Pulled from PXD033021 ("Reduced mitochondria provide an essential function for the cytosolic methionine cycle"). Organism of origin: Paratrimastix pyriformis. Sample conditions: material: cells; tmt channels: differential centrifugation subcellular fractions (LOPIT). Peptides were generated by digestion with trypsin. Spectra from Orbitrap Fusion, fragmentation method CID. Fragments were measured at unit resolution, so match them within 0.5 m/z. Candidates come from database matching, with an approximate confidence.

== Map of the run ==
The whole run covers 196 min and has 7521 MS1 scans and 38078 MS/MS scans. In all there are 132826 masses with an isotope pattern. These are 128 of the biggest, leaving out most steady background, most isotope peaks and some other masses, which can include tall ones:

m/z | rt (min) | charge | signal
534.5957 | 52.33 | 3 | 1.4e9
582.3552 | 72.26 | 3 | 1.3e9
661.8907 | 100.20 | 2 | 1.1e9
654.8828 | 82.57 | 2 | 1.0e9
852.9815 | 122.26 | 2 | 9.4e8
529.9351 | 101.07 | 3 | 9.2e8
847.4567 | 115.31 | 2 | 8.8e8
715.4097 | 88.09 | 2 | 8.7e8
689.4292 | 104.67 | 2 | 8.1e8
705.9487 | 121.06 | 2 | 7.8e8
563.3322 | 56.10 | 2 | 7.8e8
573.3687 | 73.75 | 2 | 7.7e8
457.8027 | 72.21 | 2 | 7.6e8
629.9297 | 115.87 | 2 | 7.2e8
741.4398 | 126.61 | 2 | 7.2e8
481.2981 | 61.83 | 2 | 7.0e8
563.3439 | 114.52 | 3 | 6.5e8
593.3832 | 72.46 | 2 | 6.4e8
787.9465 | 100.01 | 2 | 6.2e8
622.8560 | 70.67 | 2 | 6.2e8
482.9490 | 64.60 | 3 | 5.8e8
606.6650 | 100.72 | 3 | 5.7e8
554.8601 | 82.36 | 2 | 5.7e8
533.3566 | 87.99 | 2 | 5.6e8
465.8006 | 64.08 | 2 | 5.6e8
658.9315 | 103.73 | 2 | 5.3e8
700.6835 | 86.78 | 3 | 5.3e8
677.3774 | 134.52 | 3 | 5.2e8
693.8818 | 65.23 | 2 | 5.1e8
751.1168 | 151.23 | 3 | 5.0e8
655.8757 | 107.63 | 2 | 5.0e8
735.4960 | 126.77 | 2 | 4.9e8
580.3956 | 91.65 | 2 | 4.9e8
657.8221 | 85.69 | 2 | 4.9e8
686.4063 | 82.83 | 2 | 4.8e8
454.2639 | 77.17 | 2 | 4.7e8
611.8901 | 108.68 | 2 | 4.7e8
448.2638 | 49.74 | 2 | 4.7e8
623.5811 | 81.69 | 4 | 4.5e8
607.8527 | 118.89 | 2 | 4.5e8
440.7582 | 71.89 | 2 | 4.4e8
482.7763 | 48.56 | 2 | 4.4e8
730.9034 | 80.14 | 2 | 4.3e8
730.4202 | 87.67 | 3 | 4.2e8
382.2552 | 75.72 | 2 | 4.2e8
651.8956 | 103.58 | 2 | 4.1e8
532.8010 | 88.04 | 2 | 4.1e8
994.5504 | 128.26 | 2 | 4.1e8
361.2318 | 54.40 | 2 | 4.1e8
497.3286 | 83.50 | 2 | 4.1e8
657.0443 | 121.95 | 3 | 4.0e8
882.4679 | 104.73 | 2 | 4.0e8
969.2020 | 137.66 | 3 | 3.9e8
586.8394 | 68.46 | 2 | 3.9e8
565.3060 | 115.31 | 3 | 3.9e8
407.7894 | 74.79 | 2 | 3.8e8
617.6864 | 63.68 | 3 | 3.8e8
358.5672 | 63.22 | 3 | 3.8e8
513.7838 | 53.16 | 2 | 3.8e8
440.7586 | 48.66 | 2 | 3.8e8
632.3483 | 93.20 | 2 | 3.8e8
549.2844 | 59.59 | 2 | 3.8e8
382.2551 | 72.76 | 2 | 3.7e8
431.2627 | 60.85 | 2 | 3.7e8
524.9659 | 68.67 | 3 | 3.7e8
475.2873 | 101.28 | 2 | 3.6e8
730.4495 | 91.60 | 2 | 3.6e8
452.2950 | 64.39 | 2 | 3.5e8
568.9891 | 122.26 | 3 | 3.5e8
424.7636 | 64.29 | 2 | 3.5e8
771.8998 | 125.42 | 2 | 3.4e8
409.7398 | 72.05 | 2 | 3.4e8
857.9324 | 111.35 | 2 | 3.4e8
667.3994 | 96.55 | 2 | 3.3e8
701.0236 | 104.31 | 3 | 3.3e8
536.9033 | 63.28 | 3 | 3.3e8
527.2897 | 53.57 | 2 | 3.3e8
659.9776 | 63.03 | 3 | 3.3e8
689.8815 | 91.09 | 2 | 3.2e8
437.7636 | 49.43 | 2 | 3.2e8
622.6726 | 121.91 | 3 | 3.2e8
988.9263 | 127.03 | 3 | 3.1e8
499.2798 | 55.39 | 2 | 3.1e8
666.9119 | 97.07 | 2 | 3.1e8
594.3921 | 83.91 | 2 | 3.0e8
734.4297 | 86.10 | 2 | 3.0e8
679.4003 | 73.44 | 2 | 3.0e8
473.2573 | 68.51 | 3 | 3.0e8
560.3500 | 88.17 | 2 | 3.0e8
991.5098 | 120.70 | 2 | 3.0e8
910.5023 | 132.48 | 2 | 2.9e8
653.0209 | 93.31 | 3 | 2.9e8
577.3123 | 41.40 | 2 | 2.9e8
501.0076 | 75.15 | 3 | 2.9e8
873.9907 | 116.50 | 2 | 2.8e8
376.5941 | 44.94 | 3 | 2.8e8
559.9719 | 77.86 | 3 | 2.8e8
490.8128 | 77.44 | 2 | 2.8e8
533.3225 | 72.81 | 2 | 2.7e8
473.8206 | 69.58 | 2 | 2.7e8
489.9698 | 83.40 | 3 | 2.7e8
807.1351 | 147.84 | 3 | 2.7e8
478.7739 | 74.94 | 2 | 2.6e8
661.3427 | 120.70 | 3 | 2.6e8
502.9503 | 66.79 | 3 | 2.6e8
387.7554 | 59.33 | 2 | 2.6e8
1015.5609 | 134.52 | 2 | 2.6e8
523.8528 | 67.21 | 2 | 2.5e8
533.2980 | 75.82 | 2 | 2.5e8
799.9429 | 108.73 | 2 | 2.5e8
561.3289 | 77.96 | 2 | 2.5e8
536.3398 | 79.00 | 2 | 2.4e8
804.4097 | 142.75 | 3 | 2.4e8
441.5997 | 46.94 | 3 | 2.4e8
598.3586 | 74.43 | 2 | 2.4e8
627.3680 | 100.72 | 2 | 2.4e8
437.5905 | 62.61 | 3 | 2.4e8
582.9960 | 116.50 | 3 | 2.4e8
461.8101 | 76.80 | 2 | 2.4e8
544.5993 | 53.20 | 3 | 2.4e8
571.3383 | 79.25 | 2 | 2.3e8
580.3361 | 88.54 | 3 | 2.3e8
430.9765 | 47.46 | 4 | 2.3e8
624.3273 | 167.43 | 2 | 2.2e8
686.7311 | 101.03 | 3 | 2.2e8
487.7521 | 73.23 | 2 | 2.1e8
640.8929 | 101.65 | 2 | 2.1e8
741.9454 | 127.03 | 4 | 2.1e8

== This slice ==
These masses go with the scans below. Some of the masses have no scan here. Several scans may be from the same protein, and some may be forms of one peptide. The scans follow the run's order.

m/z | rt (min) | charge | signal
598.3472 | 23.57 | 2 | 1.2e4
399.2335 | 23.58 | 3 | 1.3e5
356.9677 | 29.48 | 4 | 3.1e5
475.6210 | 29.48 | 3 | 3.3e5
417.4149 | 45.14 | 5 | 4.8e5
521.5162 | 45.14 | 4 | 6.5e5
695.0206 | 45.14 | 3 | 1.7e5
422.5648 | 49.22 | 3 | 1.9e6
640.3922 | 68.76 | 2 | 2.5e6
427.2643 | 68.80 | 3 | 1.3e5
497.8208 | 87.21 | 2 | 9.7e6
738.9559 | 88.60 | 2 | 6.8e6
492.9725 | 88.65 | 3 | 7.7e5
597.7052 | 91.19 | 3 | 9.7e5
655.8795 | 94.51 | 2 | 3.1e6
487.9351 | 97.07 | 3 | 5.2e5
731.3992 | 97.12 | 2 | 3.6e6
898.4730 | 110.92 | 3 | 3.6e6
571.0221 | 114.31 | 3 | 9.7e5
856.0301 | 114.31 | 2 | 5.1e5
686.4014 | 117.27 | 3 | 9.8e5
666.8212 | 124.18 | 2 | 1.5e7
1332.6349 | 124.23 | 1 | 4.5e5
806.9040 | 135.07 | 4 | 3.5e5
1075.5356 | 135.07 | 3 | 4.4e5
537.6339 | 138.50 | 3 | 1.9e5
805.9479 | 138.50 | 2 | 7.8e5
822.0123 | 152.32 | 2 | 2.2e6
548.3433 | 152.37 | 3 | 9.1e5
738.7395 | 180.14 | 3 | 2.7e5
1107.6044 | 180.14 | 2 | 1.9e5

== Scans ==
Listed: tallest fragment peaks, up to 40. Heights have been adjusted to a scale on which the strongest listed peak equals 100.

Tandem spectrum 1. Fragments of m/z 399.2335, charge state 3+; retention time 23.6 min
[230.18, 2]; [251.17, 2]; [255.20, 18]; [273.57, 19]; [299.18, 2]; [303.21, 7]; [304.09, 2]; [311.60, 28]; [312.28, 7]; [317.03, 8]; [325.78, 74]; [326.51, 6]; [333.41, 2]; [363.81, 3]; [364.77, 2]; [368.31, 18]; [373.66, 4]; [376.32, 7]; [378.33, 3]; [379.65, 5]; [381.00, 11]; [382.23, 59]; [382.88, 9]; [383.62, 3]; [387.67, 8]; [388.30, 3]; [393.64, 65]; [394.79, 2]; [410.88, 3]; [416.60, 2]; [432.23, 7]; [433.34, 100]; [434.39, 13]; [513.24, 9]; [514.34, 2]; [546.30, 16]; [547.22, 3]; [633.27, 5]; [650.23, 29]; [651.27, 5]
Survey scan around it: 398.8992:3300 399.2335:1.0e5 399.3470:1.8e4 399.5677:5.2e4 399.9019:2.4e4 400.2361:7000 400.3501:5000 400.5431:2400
Peak assignments: y1+ = 376.32; y2+ = 433.34; y3+ = 546.30; b4+ = 513.24; b5+ = 650.23; b5++ = 325.78; b6++ = 382.23; b6+++ = 255.20; b7++ = 410.88; p-H2O+++ = 393.64; y2+ M+1 = 434.39; b4+ M+1 = 514.34; y3+ M+1 = 547.22; b5+ M+1 = 651.27
Putative peptide: RQNNHIGK(tmt), probability 95%
Source protein: 60S ribosomal protein L11 (PAPYR_9402, A0ABQ8UFL0)

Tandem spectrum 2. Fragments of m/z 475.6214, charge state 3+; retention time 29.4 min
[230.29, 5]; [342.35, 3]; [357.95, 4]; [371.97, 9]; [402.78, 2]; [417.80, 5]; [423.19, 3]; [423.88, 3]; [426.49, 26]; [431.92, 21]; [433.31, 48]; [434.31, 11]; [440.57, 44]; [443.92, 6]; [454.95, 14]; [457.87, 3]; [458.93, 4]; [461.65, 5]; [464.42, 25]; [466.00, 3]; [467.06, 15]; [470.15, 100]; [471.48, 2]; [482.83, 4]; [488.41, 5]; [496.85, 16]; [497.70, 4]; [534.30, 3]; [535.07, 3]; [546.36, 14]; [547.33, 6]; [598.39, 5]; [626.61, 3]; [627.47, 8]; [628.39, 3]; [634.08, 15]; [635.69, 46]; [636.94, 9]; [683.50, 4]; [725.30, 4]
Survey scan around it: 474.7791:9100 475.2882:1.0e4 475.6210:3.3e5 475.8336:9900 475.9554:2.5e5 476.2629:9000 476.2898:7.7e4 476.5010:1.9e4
Relative to scan 1, the neutral mass is about 229.16 Da heavier. Recurring here: scan 1's y2+ and y3+. Moved by the same mass, divided by the ion's charge: scan 1's b5++ to 440.57, b6++ to 496.85.
Peak assignments: y2+ = 433.31; y3+ = 546.36; y4+ = 683.50; y4++ = 342.35; b4++ = 371.97; b5++ = 440.57; b6++ = 496.85; y2+ M+1 = 434.31; y3+ M+1 = 547.33
Putative peptide: (tmt)-RQNNHIGK(tmt), probability 98%
Source protein: 60S ribosomal protein L11 (PAPYR_9402, A0ABQ8UFL0)

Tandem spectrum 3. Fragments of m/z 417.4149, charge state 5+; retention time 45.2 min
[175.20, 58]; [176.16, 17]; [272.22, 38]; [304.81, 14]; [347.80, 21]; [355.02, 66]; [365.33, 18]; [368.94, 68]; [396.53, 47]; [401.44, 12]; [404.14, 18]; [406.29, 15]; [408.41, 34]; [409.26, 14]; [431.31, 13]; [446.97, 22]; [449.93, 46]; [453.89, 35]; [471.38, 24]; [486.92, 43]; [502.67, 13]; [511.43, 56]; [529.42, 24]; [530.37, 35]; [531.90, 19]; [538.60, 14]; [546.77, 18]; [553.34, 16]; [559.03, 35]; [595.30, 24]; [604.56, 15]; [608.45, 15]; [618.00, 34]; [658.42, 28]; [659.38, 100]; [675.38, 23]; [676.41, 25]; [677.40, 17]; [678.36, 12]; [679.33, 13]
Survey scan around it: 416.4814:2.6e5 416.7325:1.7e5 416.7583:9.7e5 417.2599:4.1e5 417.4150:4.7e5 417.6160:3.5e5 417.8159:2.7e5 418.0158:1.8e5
Peak assignments: y1+ = 175.20; y2+ = 272.22; y5+ = 595.30; y6++ = 347.80; y9++ = 531.90; y9+++ = 355.02; y11++ = 618.00; y12+++ = 449.93; b2+ = 471.38; b3+ = 608.45; b3++ = 304.81; b4++ = 368.94; b6++ = 453.89; b7++ = 511.43; b8++ = 546.77; b13+++ = 559.03; y6-H2O+ = 676.41
Putative peptide: (tmt)-LQHQLGDAC(cam)HVGEHPR, probability 99%
Source protein: Mannosyltransferase (PAPYR_3607, A0ABQ8UPK8)

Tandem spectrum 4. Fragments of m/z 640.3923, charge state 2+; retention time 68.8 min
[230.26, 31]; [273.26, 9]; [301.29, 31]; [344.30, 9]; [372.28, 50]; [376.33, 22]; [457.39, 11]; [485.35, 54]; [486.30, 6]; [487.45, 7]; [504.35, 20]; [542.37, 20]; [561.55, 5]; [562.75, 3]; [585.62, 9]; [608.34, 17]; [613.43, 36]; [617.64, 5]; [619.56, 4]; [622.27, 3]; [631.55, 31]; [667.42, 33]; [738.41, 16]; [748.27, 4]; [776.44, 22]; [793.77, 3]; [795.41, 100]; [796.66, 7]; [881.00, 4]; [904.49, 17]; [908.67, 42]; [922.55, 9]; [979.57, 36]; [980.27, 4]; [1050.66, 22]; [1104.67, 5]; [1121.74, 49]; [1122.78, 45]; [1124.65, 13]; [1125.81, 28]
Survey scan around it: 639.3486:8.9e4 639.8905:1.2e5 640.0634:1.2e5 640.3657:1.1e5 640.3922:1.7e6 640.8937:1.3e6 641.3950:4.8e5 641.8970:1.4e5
Peak assignments: y1+ = 376.33; y2+ = 504.35; y3+ = 667.42; y4+ = 738.41; y5+ = 795.41; y6+ = 908.67; y7+ = 979.57; b1+ = 301.29; b2+ = 372.28; b3+ = 485.35; b4+ = 542.37; b5+ = 613.43; b6+ = 776.44; b7+ = 904.49; y2-NH3+ = 487.45; a1+ = 273.26; a2+ = 344.30; a3+ = 457.39; p-H2O++ = 631.55
Putative peptide: (tmt)-AAIGAYQK(tmt), probability 99%
Source protein: peptidyl-tRNA hydrolase (PAPYR_108, A0ABQ8UUW1)

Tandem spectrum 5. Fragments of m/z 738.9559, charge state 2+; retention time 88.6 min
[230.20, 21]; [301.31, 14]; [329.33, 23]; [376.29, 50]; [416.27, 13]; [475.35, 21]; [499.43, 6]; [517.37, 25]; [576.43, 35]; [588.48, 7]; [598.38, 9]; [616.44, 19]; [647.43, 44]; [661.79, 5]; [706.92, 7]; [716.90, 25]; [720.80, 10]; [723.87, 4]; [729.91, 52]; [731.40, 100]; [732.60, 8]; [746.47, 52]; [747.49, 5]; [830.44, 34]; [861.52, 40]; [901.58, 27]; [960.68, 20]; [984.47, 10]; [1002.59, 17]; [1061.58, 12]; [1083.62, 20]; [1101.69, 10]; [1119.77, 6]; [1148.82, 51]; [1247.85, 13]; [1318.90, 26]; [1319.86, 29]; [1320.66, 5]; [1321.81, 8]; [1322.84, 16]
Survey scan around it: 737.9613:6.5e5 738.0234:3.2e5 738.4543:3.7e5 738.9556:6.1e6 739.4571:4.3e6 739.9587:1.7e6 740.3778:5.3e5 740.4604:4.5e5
Peak assignments: y1+ = 376.29; y2+ = 475.35; y3+ = 576.43; y4+ = 647.43; y5+ = 746.47; y6+ = 861.52; y7+ = 960.68; y8+ = 1061.58; y9+ = 1148.82; b1+ = 329.33; b2+ = 416.27; b3+ = 517.37; b4+ = 616.44; b5+ = 731.40; b6+ = 830.44; b7+ = 901.58; b8+ = 1002.59; b9+ = 1101.69; b3-H2O+ = 499.43; b4-H2O+ = 598.38; b9-H2O+ = 1083.62; a1+ = 301.31; a4+ = 588.48; p-H2O++ = 729.91; y5+ M+1 = 747.49
Putative peptide: (tmt)-VSTVDVATVK(tmt), probability 99%
Source protein: Thiol protease aleurain (PAPYR_1118, A0ABQ8UUF0)

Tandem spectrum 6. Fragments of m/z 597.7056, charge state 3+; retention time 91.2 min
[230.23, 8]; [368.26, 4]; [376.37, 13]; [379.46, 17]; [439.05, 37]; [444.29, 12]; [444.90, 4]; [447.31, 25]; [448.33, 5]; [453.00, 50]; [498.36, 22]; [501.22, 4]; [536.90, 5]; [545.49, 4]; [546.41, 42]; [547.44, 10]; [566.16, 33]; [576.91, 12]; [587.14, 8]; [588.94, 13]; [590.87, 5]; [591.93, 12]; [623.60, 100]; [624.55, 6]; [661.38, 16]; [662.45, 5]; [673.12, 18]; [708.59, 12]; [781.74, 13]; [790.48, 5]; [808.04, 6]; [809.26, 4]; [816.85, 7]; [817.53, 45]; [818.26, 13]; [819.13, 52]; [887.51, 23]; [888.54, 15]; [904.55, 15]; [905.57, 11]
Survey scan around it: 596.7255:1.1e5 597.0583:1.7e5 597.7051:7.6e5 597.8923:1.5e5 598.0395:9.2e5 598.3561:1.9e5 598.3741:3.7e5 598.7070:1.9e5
Peak assignments: y1+ = 376.37; y2+ = 447.31; y3+ = 546.41; y4+ = 661.38; y5+ = 790.48; y6+ = 887.51; y6++ = 444.29; b3++ = 379.46; b4+ = 904.55; b4++ = 453.00; b5++ = 501.22; b6++ = 566.16; b7++ = 623.60; b8++ = 673.12; b9++ = 708.59; p-H2O+++ = 591.93; y2+ M+1 = 448.33; y3+ M+1 = 547.44; y4+ M+1 = 662.45; y6+ M+1 = 888.54; b4+ M+1 = 905.57
Putative peptide: (tmt)-K(tmt)LGFPEDVAK(tmt), probability 99%
Source protein: UBA domain-containing protein (PAPYR_9786, A0ABQ8U995)

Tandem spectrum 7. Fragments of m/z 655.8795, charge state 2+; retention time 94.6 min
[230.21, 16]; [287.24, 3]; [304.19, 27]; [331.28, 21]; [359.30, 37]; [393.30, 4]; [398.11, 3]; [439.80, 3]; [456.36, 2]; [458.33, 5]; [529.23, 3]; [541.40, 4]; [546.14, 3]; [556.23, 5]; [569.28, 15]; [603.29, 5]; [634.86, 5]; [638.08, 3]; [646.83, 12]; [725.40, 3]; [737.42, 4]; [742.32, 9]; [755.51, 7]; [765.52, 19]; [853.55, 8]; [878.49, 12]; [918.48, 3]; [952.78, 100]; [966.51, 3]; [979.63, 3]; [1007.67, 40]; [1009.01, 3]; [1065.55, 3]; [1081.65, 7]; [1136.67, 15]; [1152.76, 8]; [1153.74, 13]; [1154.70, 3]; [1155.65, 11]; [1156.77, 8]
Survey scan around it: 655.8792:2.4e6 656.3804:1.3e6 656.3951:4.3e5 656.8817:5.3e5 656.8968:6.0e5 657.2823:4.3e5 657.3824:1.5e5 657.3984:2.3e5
Peak assignments: y2+ = 304.19; y4+ = 546.14; y6+ = 742.32; y8+ = 952.78; b1+ = 359.30; b2+ = 456.36; b3+ = 569.28; b5+ = 765.52; b6+ = 878.49; b7+ = 1007.67; b8+ = 1136.67; y2-NH3+ = 287.24; y4-NH3+ = 529.23; y6-NH3+ = 725.40; a1+ = 331.28; a3+ = 541.40; a5+ = 737.42; a7+ = 979.63; p-H2O++ = 646.83
Putative peptide: (tmt)-EPLPVLEER, probability 99%
Source protein: Rho GTPase-activating protein 17 (PAPYR_1046, A0ABQ8UU91)

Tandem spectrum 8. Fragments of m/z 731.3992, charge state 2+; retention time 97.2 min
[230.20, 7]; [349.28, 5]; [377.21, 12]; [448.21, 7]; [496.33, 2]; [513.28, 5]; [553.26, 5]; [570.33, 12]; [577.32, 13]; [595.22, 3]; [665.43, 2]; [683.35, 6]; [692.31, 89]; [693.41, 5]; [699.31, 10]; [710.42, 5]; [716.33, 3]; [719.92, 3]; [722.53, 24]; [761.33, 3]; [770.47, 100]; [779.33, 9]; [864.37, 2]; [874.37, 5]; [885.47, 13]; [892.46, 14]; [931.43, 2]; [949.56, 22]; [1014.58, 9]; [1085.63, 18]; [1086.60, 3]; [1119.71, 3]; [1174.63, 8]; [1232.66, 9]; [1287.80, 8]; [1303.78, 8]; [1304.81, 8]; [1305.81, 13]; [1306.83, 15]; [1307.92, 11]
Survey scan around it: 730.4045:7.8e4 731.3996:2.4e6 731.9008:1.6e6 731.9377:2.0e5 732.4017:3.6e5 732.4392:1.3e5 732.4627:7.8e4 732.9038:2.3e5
Peak assignments: y4+ = 513.28; y5+ = 570.33; y6+ = 683.35; y7+ = 770.47; y8+ = 885.47; y9+ = 1014.58; y10+ = 1085.63; b1+ = 377.21; b2+ = 448.21; b3+ = 577.32; b4+ = 692.31; b5+ = 779.33; b6+ = 892.46; b7+ = 949.56; b9+ = 1174.63; b10+ = 1287.80; y4-NH3+ = 496.33; y5-NH3+ = 553.26; y6-H2O+ = 665.43; b5-H2O+ = 761.33; b6-H2O+ = 874.37; b7-H2O+ = 931.43; a1+ = 349.28; a6+ = 864.37; p-H2O++ = 722.53; b4+ M+1 = 693.41; y10+ M+1 = 1086.60
Putative peptide: (tmt)-FAEDSLGPQLR, probability 99%
Source protein: Uncharacterized protein (PAPYR_7484, A0ABQ8UD26)

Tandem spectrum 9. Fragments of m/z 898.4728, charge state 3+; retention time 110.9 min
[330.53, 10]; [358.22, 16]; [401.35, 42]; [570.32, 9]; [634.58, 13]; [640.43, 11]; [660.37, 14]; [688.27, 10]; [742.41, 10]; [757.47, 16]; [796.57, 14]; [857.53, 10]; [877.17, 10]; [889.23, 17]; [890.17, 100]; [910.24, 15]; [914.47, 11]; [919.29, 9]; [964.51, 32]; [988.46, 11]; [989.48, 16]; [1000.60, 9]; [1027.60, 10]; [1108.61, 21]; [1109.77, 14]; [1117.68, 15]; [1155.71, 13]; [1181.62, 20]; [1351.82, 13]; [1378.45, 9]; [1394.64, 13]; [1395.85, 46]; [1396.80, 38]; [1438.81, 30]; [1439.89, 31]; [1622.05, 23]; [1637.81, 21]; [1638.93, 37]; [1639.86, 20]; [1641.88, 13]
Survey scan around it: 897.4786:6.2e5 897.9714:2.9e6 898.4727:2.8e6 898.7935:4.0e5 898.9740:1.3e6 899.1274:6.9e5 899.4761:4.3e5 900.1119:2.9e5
Peak assignments: no ion series assigned
Putative peptide: unidentified

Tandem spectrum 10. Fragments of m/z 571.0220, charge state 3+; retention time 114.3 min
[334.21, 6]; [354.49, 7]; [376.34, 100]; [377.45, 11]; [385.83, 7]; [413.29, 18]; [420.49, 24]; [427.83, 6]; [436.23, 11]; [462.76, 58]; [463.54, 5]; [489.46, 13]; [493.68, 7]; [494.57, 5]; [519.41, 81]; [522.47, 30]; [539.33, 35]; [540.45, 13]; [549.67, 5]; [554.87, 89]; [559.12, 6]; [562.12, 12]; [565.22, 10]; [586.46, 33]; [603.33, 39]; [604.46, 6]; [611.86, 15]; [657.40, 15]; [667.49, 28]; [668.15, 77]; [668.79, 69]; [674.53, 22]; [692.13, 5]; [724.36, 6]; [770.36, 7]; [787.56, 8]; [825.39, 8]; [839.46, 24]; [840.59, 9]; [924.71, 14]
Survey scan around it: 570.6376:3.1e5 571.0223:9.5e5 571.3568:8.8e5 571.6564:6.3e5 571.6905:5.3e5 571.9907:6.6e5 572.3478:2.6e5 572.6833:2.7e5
Peak assignments: y1+ = 376.34; y2+ = 489.46; y3+ = 603.33; y4+ = 674.53; y5+ = 787.56; b6++ = 413.29; b7+ = 924.71; b7++ = 462.76; b8++ = 519.41; b9++ = 554.87; b10++ = 611.86; b11++ = 668.79; y3-NH3+ = 586.46; y4-NH3+ = 657.40; p-H2O+++ = 565.22; y1+ M+1 = 377.45; y3+ M+1 = 604.46
Putative peptide: (tmt)-IPGQEAVIANLK(tmt), probability 99%
Source protein: Rho GTPase-activating protein 17 (PAPYR_1046, A0ABQ8UU91)

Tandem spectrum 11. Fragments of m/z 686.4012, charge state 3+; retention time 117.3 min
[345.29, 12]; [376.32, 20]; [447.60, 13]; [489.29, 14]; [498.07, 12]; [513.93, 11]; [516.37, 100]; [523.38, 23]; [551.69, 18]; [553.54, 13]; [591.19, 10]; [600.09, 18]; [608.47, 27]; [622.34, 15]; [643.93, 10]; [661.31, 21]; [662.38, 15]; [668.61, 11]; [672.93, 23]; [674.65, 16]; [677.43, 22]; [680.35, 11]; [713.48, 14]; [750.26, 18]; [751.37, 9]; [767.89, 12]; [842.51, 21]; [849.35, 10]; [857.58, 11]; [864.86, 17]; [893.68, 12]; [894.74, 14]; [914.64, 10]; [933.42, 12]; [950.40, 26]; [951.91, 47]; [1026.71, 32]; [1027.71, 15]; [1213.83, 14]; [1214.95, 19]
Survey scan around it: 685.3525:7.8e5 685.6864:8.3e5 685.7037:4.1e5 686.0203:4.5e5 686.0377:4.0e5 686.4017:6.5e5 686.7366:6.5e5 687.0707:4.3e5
Peak assignments: y1+ = 376.32; y2+ = 523.38; y3+ = 713.48; y4+ = 842.51; y6+ = 1026.71; y6++ = 513.93; b5++ = 516.37; b7++ = 608.47; b8++ = 672.93; b9++ = 767.89; y6+ M+1 = 1027.71
Putative peptide: (tmt)-VTK(tmt)EDAIEW(kyn)FK(tmt), probability 90%
Source protein: 60S ribosomal protein L11 (PAPYR_9402, A0ABQ8UFL0)

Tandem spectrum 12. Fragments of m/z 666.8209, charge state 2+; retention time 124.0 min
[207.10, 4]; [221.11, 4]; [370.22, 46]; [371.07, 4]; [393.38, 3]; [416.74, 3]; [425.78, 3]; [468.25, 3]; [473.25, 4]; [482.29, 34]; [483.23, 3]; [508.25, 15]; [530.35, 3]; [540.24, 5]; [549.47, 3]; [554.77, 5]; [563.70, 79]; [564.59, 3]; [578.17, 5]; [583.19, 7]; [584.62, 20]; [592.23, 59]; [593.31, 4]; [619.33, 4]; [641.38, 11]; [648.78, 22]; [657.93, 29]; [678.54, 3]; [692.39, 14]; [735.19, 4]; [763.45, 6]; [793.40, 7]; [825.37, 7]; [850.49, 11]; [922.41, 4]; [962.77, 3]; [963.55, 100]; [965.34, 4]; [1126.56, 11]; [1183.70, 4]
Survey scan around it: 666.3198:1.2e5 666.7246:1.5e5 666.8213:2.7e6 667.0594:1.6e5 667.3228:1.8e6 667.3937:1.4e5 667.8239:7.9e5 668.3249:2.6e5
Peak assignments: y2+ = 207.10; y3+ = 370.22; y4+ = 483.23; y5+ = 540.24; y6+ = 641.38; y8+ = 825.37; b1+ = 393.38; b2+ = 508.25; b4+ = 692.39; b5+ = 793.40; b6+ = 850.49; b7+ = 963.55; b8+ = 1126.56; b9+ = 1183.70; y9-H2O+ = 922.41; p-H2O++ = 657.93; y3+ M+1 = 371.07
Putative peptide: (tmt)-YDPSTGIYGM, probability 99%
Source protein: 60S ribosomal protein L11 (PAPYR_9402, A0ABQ8UFL0)

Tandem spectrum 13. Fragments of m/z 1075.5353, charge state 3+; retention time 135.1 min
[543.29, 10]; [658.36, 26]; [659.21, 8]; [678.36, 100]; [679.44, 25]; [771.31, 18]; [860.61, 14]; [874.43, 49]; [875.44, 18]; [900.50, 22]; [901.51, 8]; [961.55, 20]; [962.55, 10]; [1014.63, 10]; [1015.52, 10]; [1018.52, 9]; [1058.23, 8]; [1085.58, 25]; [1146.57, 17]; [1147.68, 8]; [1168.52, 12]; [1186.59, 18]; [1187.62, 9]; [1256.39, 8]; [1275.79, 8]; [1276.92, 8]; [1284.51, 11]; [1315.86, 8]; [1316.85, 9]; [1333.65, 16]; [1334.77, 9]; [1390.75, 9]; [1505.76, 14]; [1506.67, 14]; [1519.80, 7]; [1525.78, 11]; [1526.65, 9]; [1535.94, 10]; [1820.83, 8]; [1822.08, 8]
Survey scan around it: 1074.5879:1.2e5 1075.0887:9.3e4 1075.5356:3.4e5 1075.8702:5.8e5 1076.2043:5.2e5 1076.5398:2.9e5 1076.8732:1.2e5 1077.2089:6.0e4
Peak assignments: y6+ = 678.36; y8+ = 874.43; y9+ = 961.55; y11+ = 1146.57; y14+ = 1519.80; y16++ = 860.61; y24++ = 1284.51; b3+ = 543.29; b4+ = 658.36; b5+ = 771.31; b6+ = 900.50; b7+ = 1014.63; b8+ = 1085.58; b9+ = 1186.59; b10+ = 1333.65; b11+ = 1390.75; b12+ = 1505.76; b15+ = 1820.83; b27++ = 1525.78; b9-H2O+ = 1168.52; y12+ or y24-NH3++ = 1275.79; b4+ M+1 = 659.21; y6+ M+1 = 679.44; y8+ M+1 = 875.44; b6+ M+1 = 901.51; y9+ M+1 = 962.55; y11+ M+1 = 1147.68; b9+ M+1 = 1187.62; b10+ M+1 = 1334.77; b12+ M+1 = 1506.67
Putative peptide: (tmt)-ELADIENATFGDSLDEEGQSPVPGLVHR, probability 99%
Source protein: L-lysine 2 (PAPYR_7699, A0ABQ8UCH3)

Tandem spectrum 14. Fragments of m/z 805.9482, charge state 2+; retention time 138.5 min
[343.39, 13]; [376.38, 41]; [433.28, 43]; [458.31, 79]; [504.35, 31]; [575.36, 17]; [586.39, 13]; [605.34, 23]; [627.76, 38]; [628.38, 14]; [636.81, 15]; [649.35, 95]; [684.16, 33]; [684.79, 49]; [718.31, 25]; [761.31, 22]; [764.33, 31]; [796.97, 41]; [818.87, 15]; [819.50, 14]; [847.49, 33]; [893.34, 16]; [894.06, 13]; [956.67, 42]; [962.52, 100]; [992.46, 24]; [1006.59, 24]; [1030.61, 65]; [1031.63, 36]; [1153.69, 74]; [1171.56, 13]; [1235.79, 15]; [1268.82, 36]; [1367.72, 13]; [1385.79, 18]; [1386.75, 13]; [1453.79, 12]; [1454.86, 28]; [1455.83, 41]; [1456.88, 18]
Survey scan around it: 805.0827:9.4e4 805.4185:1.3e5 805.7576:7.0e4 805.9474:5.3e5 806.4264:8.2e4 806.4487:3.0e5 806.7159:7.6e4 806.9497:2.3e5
Peak assignments: y1+ = 376.38; y3+ = 649.35; y4+ = 764.33; y5+ = 893.34; y6+ = 1006.59; y7+ = 1153.69; y8+ = 1268.82; b1+ = 343.39; b2+ = 458.31; b3+ = 605.34; b4+ = 718.31; b5+ = 847.49; b6+ = 962.52; b8+ = 1235.79; a5+ = 819.50; p-H2O++ = 796.97
Putative peptide: (tmt)-LDFLEDC(cam)LK(tmt), probability 99%
Source protein: Glycerophosphodiesterase GDE1 (PAPYR_4997, A0ABQ8UIZ0)

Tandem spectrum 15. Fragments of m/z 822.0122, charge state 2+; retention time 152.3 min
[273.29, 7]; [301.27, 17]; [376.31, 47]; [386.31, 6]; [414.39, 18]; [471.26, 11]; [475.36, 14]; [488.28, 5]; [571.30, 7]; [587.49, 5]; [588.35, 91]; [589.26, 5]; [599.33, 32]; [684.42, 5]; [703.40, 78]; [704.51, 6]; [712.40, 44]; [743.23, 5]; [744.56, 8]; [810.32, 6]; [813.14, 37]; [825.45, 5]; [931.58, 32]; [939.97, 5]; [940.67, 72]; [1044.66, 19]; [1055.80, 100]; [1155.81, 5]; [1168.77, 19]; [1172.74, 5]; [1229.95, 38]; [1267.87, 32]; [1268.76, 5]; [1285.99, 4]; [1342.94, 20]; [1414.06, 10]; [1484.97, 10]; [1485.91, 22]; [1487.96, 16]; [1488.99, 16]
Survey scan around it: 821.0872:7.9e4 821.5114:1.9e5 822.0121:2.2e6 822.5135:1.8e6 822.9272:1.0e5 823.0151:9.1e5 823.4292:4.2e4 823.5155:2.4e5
Peak assignments: y1+ = 376.31; y2+ = 475.36; y3+ = 588.35; y4+ = 703.40; y6+ = 931.58; y7+ = 1044.66; y8+ = 1172.74; y9+ = 1229.95; y10+ = 1342.94; b1+ = 301.27; b2+ = 414.39; b3+ = 471.26; b4+ = 599.33; b5+ = 712.40; b6+ = 825.45; b7+ = 940.67; b8+ = 1055.80; b9+ = 1168.77; b10+ = 1267.87; y8-NH3+ = 1155.81; a1+ = 273.29; a2+ = 386.31; a5+ = 684.42; p-H2O++ = 813.14; y3+ M+1 = 589.26; y4+ M+1 = 704.51; b10+ M+1 = 1268.76
Putative peptide: (tmt)-ALGQLLDDLVK(tmt), probability 99%
Source protein: Rho GTPase-activating protein 17 (PAPYR_1046, A0ABQ8UU91)

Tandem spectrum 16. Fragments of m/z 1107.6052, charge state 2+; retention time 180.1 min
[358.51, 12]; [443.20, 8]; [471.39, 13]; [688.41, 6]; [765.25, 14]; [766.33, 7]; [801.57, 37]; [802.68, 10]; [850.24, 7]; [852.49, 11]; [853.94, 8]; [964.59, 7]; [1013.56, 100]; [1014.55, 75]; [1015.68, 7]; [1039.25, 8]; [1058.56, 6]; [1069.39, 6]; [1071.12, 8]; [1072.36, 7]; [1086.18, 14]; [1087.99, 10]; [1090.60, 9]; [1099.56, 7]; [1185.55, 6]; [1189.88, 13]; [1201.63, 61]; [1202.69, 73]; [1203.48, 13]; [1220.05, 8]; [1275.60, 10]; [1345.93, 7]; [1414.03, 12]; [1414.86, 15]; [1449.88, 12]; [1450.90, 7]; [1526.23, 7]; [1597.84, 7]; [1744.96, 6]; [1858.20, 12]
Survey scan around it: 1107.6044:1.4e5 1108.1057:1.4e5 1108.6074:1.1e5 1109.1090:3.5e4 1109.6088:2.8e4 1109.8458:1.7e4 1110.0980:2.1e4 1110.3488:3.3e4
Peak assignments: y6+ = 688.41; y7+ = 801.57; y9+ = 1013.56; y11+ = 1275.60; y13+ = 1449.88; b1+ = 358.51; b2+ = 471.39; b4+ = 765.25; b5+ = 852.49; b8+ = 1201.63; b7-NH3+ = 1069.39; a2+ = 443.20; a7+ = 1058.56; a12+ = 1597.84; b4+ M+1 = 766.33; y7+ M+1 = 802.68; y9+ M+1 = 1014.55; y13+ M+1 = 1450.90
Putative peptide: (tmt)-QLFFSSFDPDLVTLLSR, probability 99%
Source protein: Glycerophosphodiesterase GDE1 (PAPYR_4997, A0ABQ8UIZ0)

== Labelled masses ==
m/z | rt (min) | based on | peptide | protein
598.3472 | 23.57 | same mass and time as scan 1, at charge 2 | RQNNHIGK(tmt) | 60S ribosomal protein L11 (A0ABQ8UFL0)
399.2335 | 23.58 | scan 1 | RQNNHIGK(tmt) | 60S ribosomal protein L11 (A0ABQ8UFL0)
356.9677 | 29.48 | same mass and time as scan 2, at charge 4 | (tmt)-RQNNHIGK(tmt) | 60S ribosomal protein L11 (A0ABQ8UFL0)
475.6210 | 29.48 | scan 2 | (tmt)-RQNNHIGK(tmt) | 60S ribosomal protein L11 (A0ABQ8UFL0)
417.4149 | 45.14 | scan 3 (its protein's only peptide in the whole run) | (tmt)-LQHQLGDAC(cam)HVGEHPR | Mannosyltransferase (A0ABQ8UPK8) (rests on one peptide)
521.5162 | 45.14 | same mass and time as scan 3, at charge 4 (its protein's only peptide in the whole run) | (tmt)-LQHQLGDAC(cam)HVGEHPR | Mannosyltransferase (A0ABQ8UPK8) (rests on one peptide)
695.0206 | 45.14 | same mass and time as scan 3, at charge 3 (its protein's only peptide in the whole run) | (tmt)-LQHQLGDAC(cam)HVGEHPR | Mannosyltransferase (A0ABQ8UPK8) (rests on one peptide)
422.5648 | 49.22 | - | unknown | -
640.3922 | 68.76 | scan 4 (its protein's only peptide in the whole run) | (tmt)-AAIGAYQK(tmt) | peptidyl-tRNA hydrolase (A0ABQ8UUW1) (rests on one peptide)
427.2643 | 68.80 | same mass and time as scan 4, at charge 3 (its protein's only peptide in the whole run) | (tmt)-AAIGAYQK(tmt) | peptidyl-tRNA hydrolase (A0ABQ8UUW1) (rests on one peptide)
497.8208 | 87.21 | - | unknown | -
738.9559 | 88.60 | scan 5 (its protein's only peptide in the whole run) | (tmt)-VSTVDVATVK(tmt) | Thiol protease aleurain (A0ABQ8UUF0) (rests on one peptide)
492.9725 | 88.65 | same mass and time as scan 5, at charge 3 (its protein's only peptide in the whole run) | (tmt)-VSTVDVATVK(tmt) | Thiol protease aleurain (A0ABQ8UUF0) (rests on one peptide)
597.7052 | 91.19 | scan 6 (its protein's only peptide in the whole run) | (tmt)-K(tmt)LGFPEDVAK(tmt) | UBA domain-containing protein (A0ABQ8U995) (rests on one peptide)
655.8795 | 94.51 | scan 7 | (tmt)-EPLPVLEER | Rho GTPase-activating protein 17 (A0ABQ8UU91)
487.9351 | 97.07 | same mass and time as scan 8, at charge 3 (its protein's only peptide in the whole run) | (tmt)-FAEDSLGPQLR | Uncharacterized protein (A0ABQ8UD26) (rests on one peptide)
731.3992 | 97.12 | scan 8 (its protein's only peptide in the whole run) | (tmt)-FAEDSLGPQLR | Uncharacterized protein (A0ABQ8UD26) (rests on one peptide)
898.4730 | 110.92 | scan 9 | unknown | -
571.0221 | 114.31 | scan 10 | (tmt)-IPGQEAVIANLK(tmt) | Rho GTPase-activating protein 17 (A0ABQ8UU91)
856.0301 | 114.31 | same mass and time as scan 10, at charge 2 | (tmt)-IPGQEAVIANLK(tmt) | Rho GTPase-activating protein 17 (A0ABQ8UU91)
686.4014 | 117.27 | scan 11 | (tmt)-VTK(tmt)EDAIEW(kyn)FK(tmt) | 60S ribosomal protein L11 (A0ABQ8UFL0)
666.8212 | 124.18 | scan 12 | (tmt)-YDPSTGIYGM | 60S ribosomal protein L11 (A0ABQ8UFL0)
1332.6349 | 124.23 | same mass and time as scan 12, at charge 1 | (tmt)-YDPSTGIYGM | 60S ribosomal protein L11 (A0ABQ8UFL0)
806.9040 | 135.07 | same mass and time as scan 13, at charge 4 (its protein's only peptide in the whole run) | (tmt)-ELADIENATFGDSLDEEGQSPVPGLVHR | L-lysine 2 (A0ABQ8UCH3) (rests on one peptide)
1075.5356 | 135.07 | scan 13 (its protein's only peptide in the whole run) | (tmt)-ELADIENATFGDSLDEEGQSPVPGLVHR | L-lysine 2 (A0ABQ8UCH3) (rests on one peptide)
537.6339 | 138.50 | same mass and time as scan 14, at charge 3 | (tmt)-LDFLEDC(cam)LK(tmt) | Glycerophosphodiesterase GDE1 (A0ABQ8UIZ0)
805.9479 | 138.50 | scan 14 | (tmt)-LDFLEDC(cam)LK(tmt) | Glycerophosphodiesterase GDE1 (A0ABQ8UIZ0)
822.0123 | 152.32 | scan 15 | (tmt)-ALGQLLDDLVK(tmt) | Rho GTPase-activating protein 17 (A0ABQ8UU91)
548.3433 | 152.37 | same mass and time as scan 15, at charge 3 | (tmt)-ALGQLLDDLVK(tmt) | Rho GTPase-activating protein 17 (A0ABQ8UU91)
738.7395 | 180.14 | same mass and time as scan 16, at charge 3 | (tmt)-QLFFSSFDPDLVTLLSR | Glycerophosphodiesterase GDE1 (A0ABQ8UIZ0)
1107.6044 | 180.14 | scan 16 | (tmt)-QLFFSSFDPDLVTLLSR | Glycerophosphodiesterase GDE1 (A0ABQ8UIZ0)

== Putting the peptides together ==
- Scans 1, 2, 11 and 12: 3 peptides of 60S ribosomal protein L11 (PAPYR_9402, A0ABQ8UFL0). These scans cover residues 159-168, 186-193 and 197-207 of its 489 residues.
- Scans 7, 10 and 15: 3 peptides of Rho GTPase-activating protein 17 (PAPYR_1046, A0ABQ8UU91). These scans cover residues 647-655, 722-732 and 925-936 of its 1591 residues.
- Scans 14 and 16: 2 peptides of Glycerophosphodiesterase GDE1 (PAPYR_4997, A0ABQ8UIZ0). These scans cover residues 245-253 and 561-577 of its 719 residues.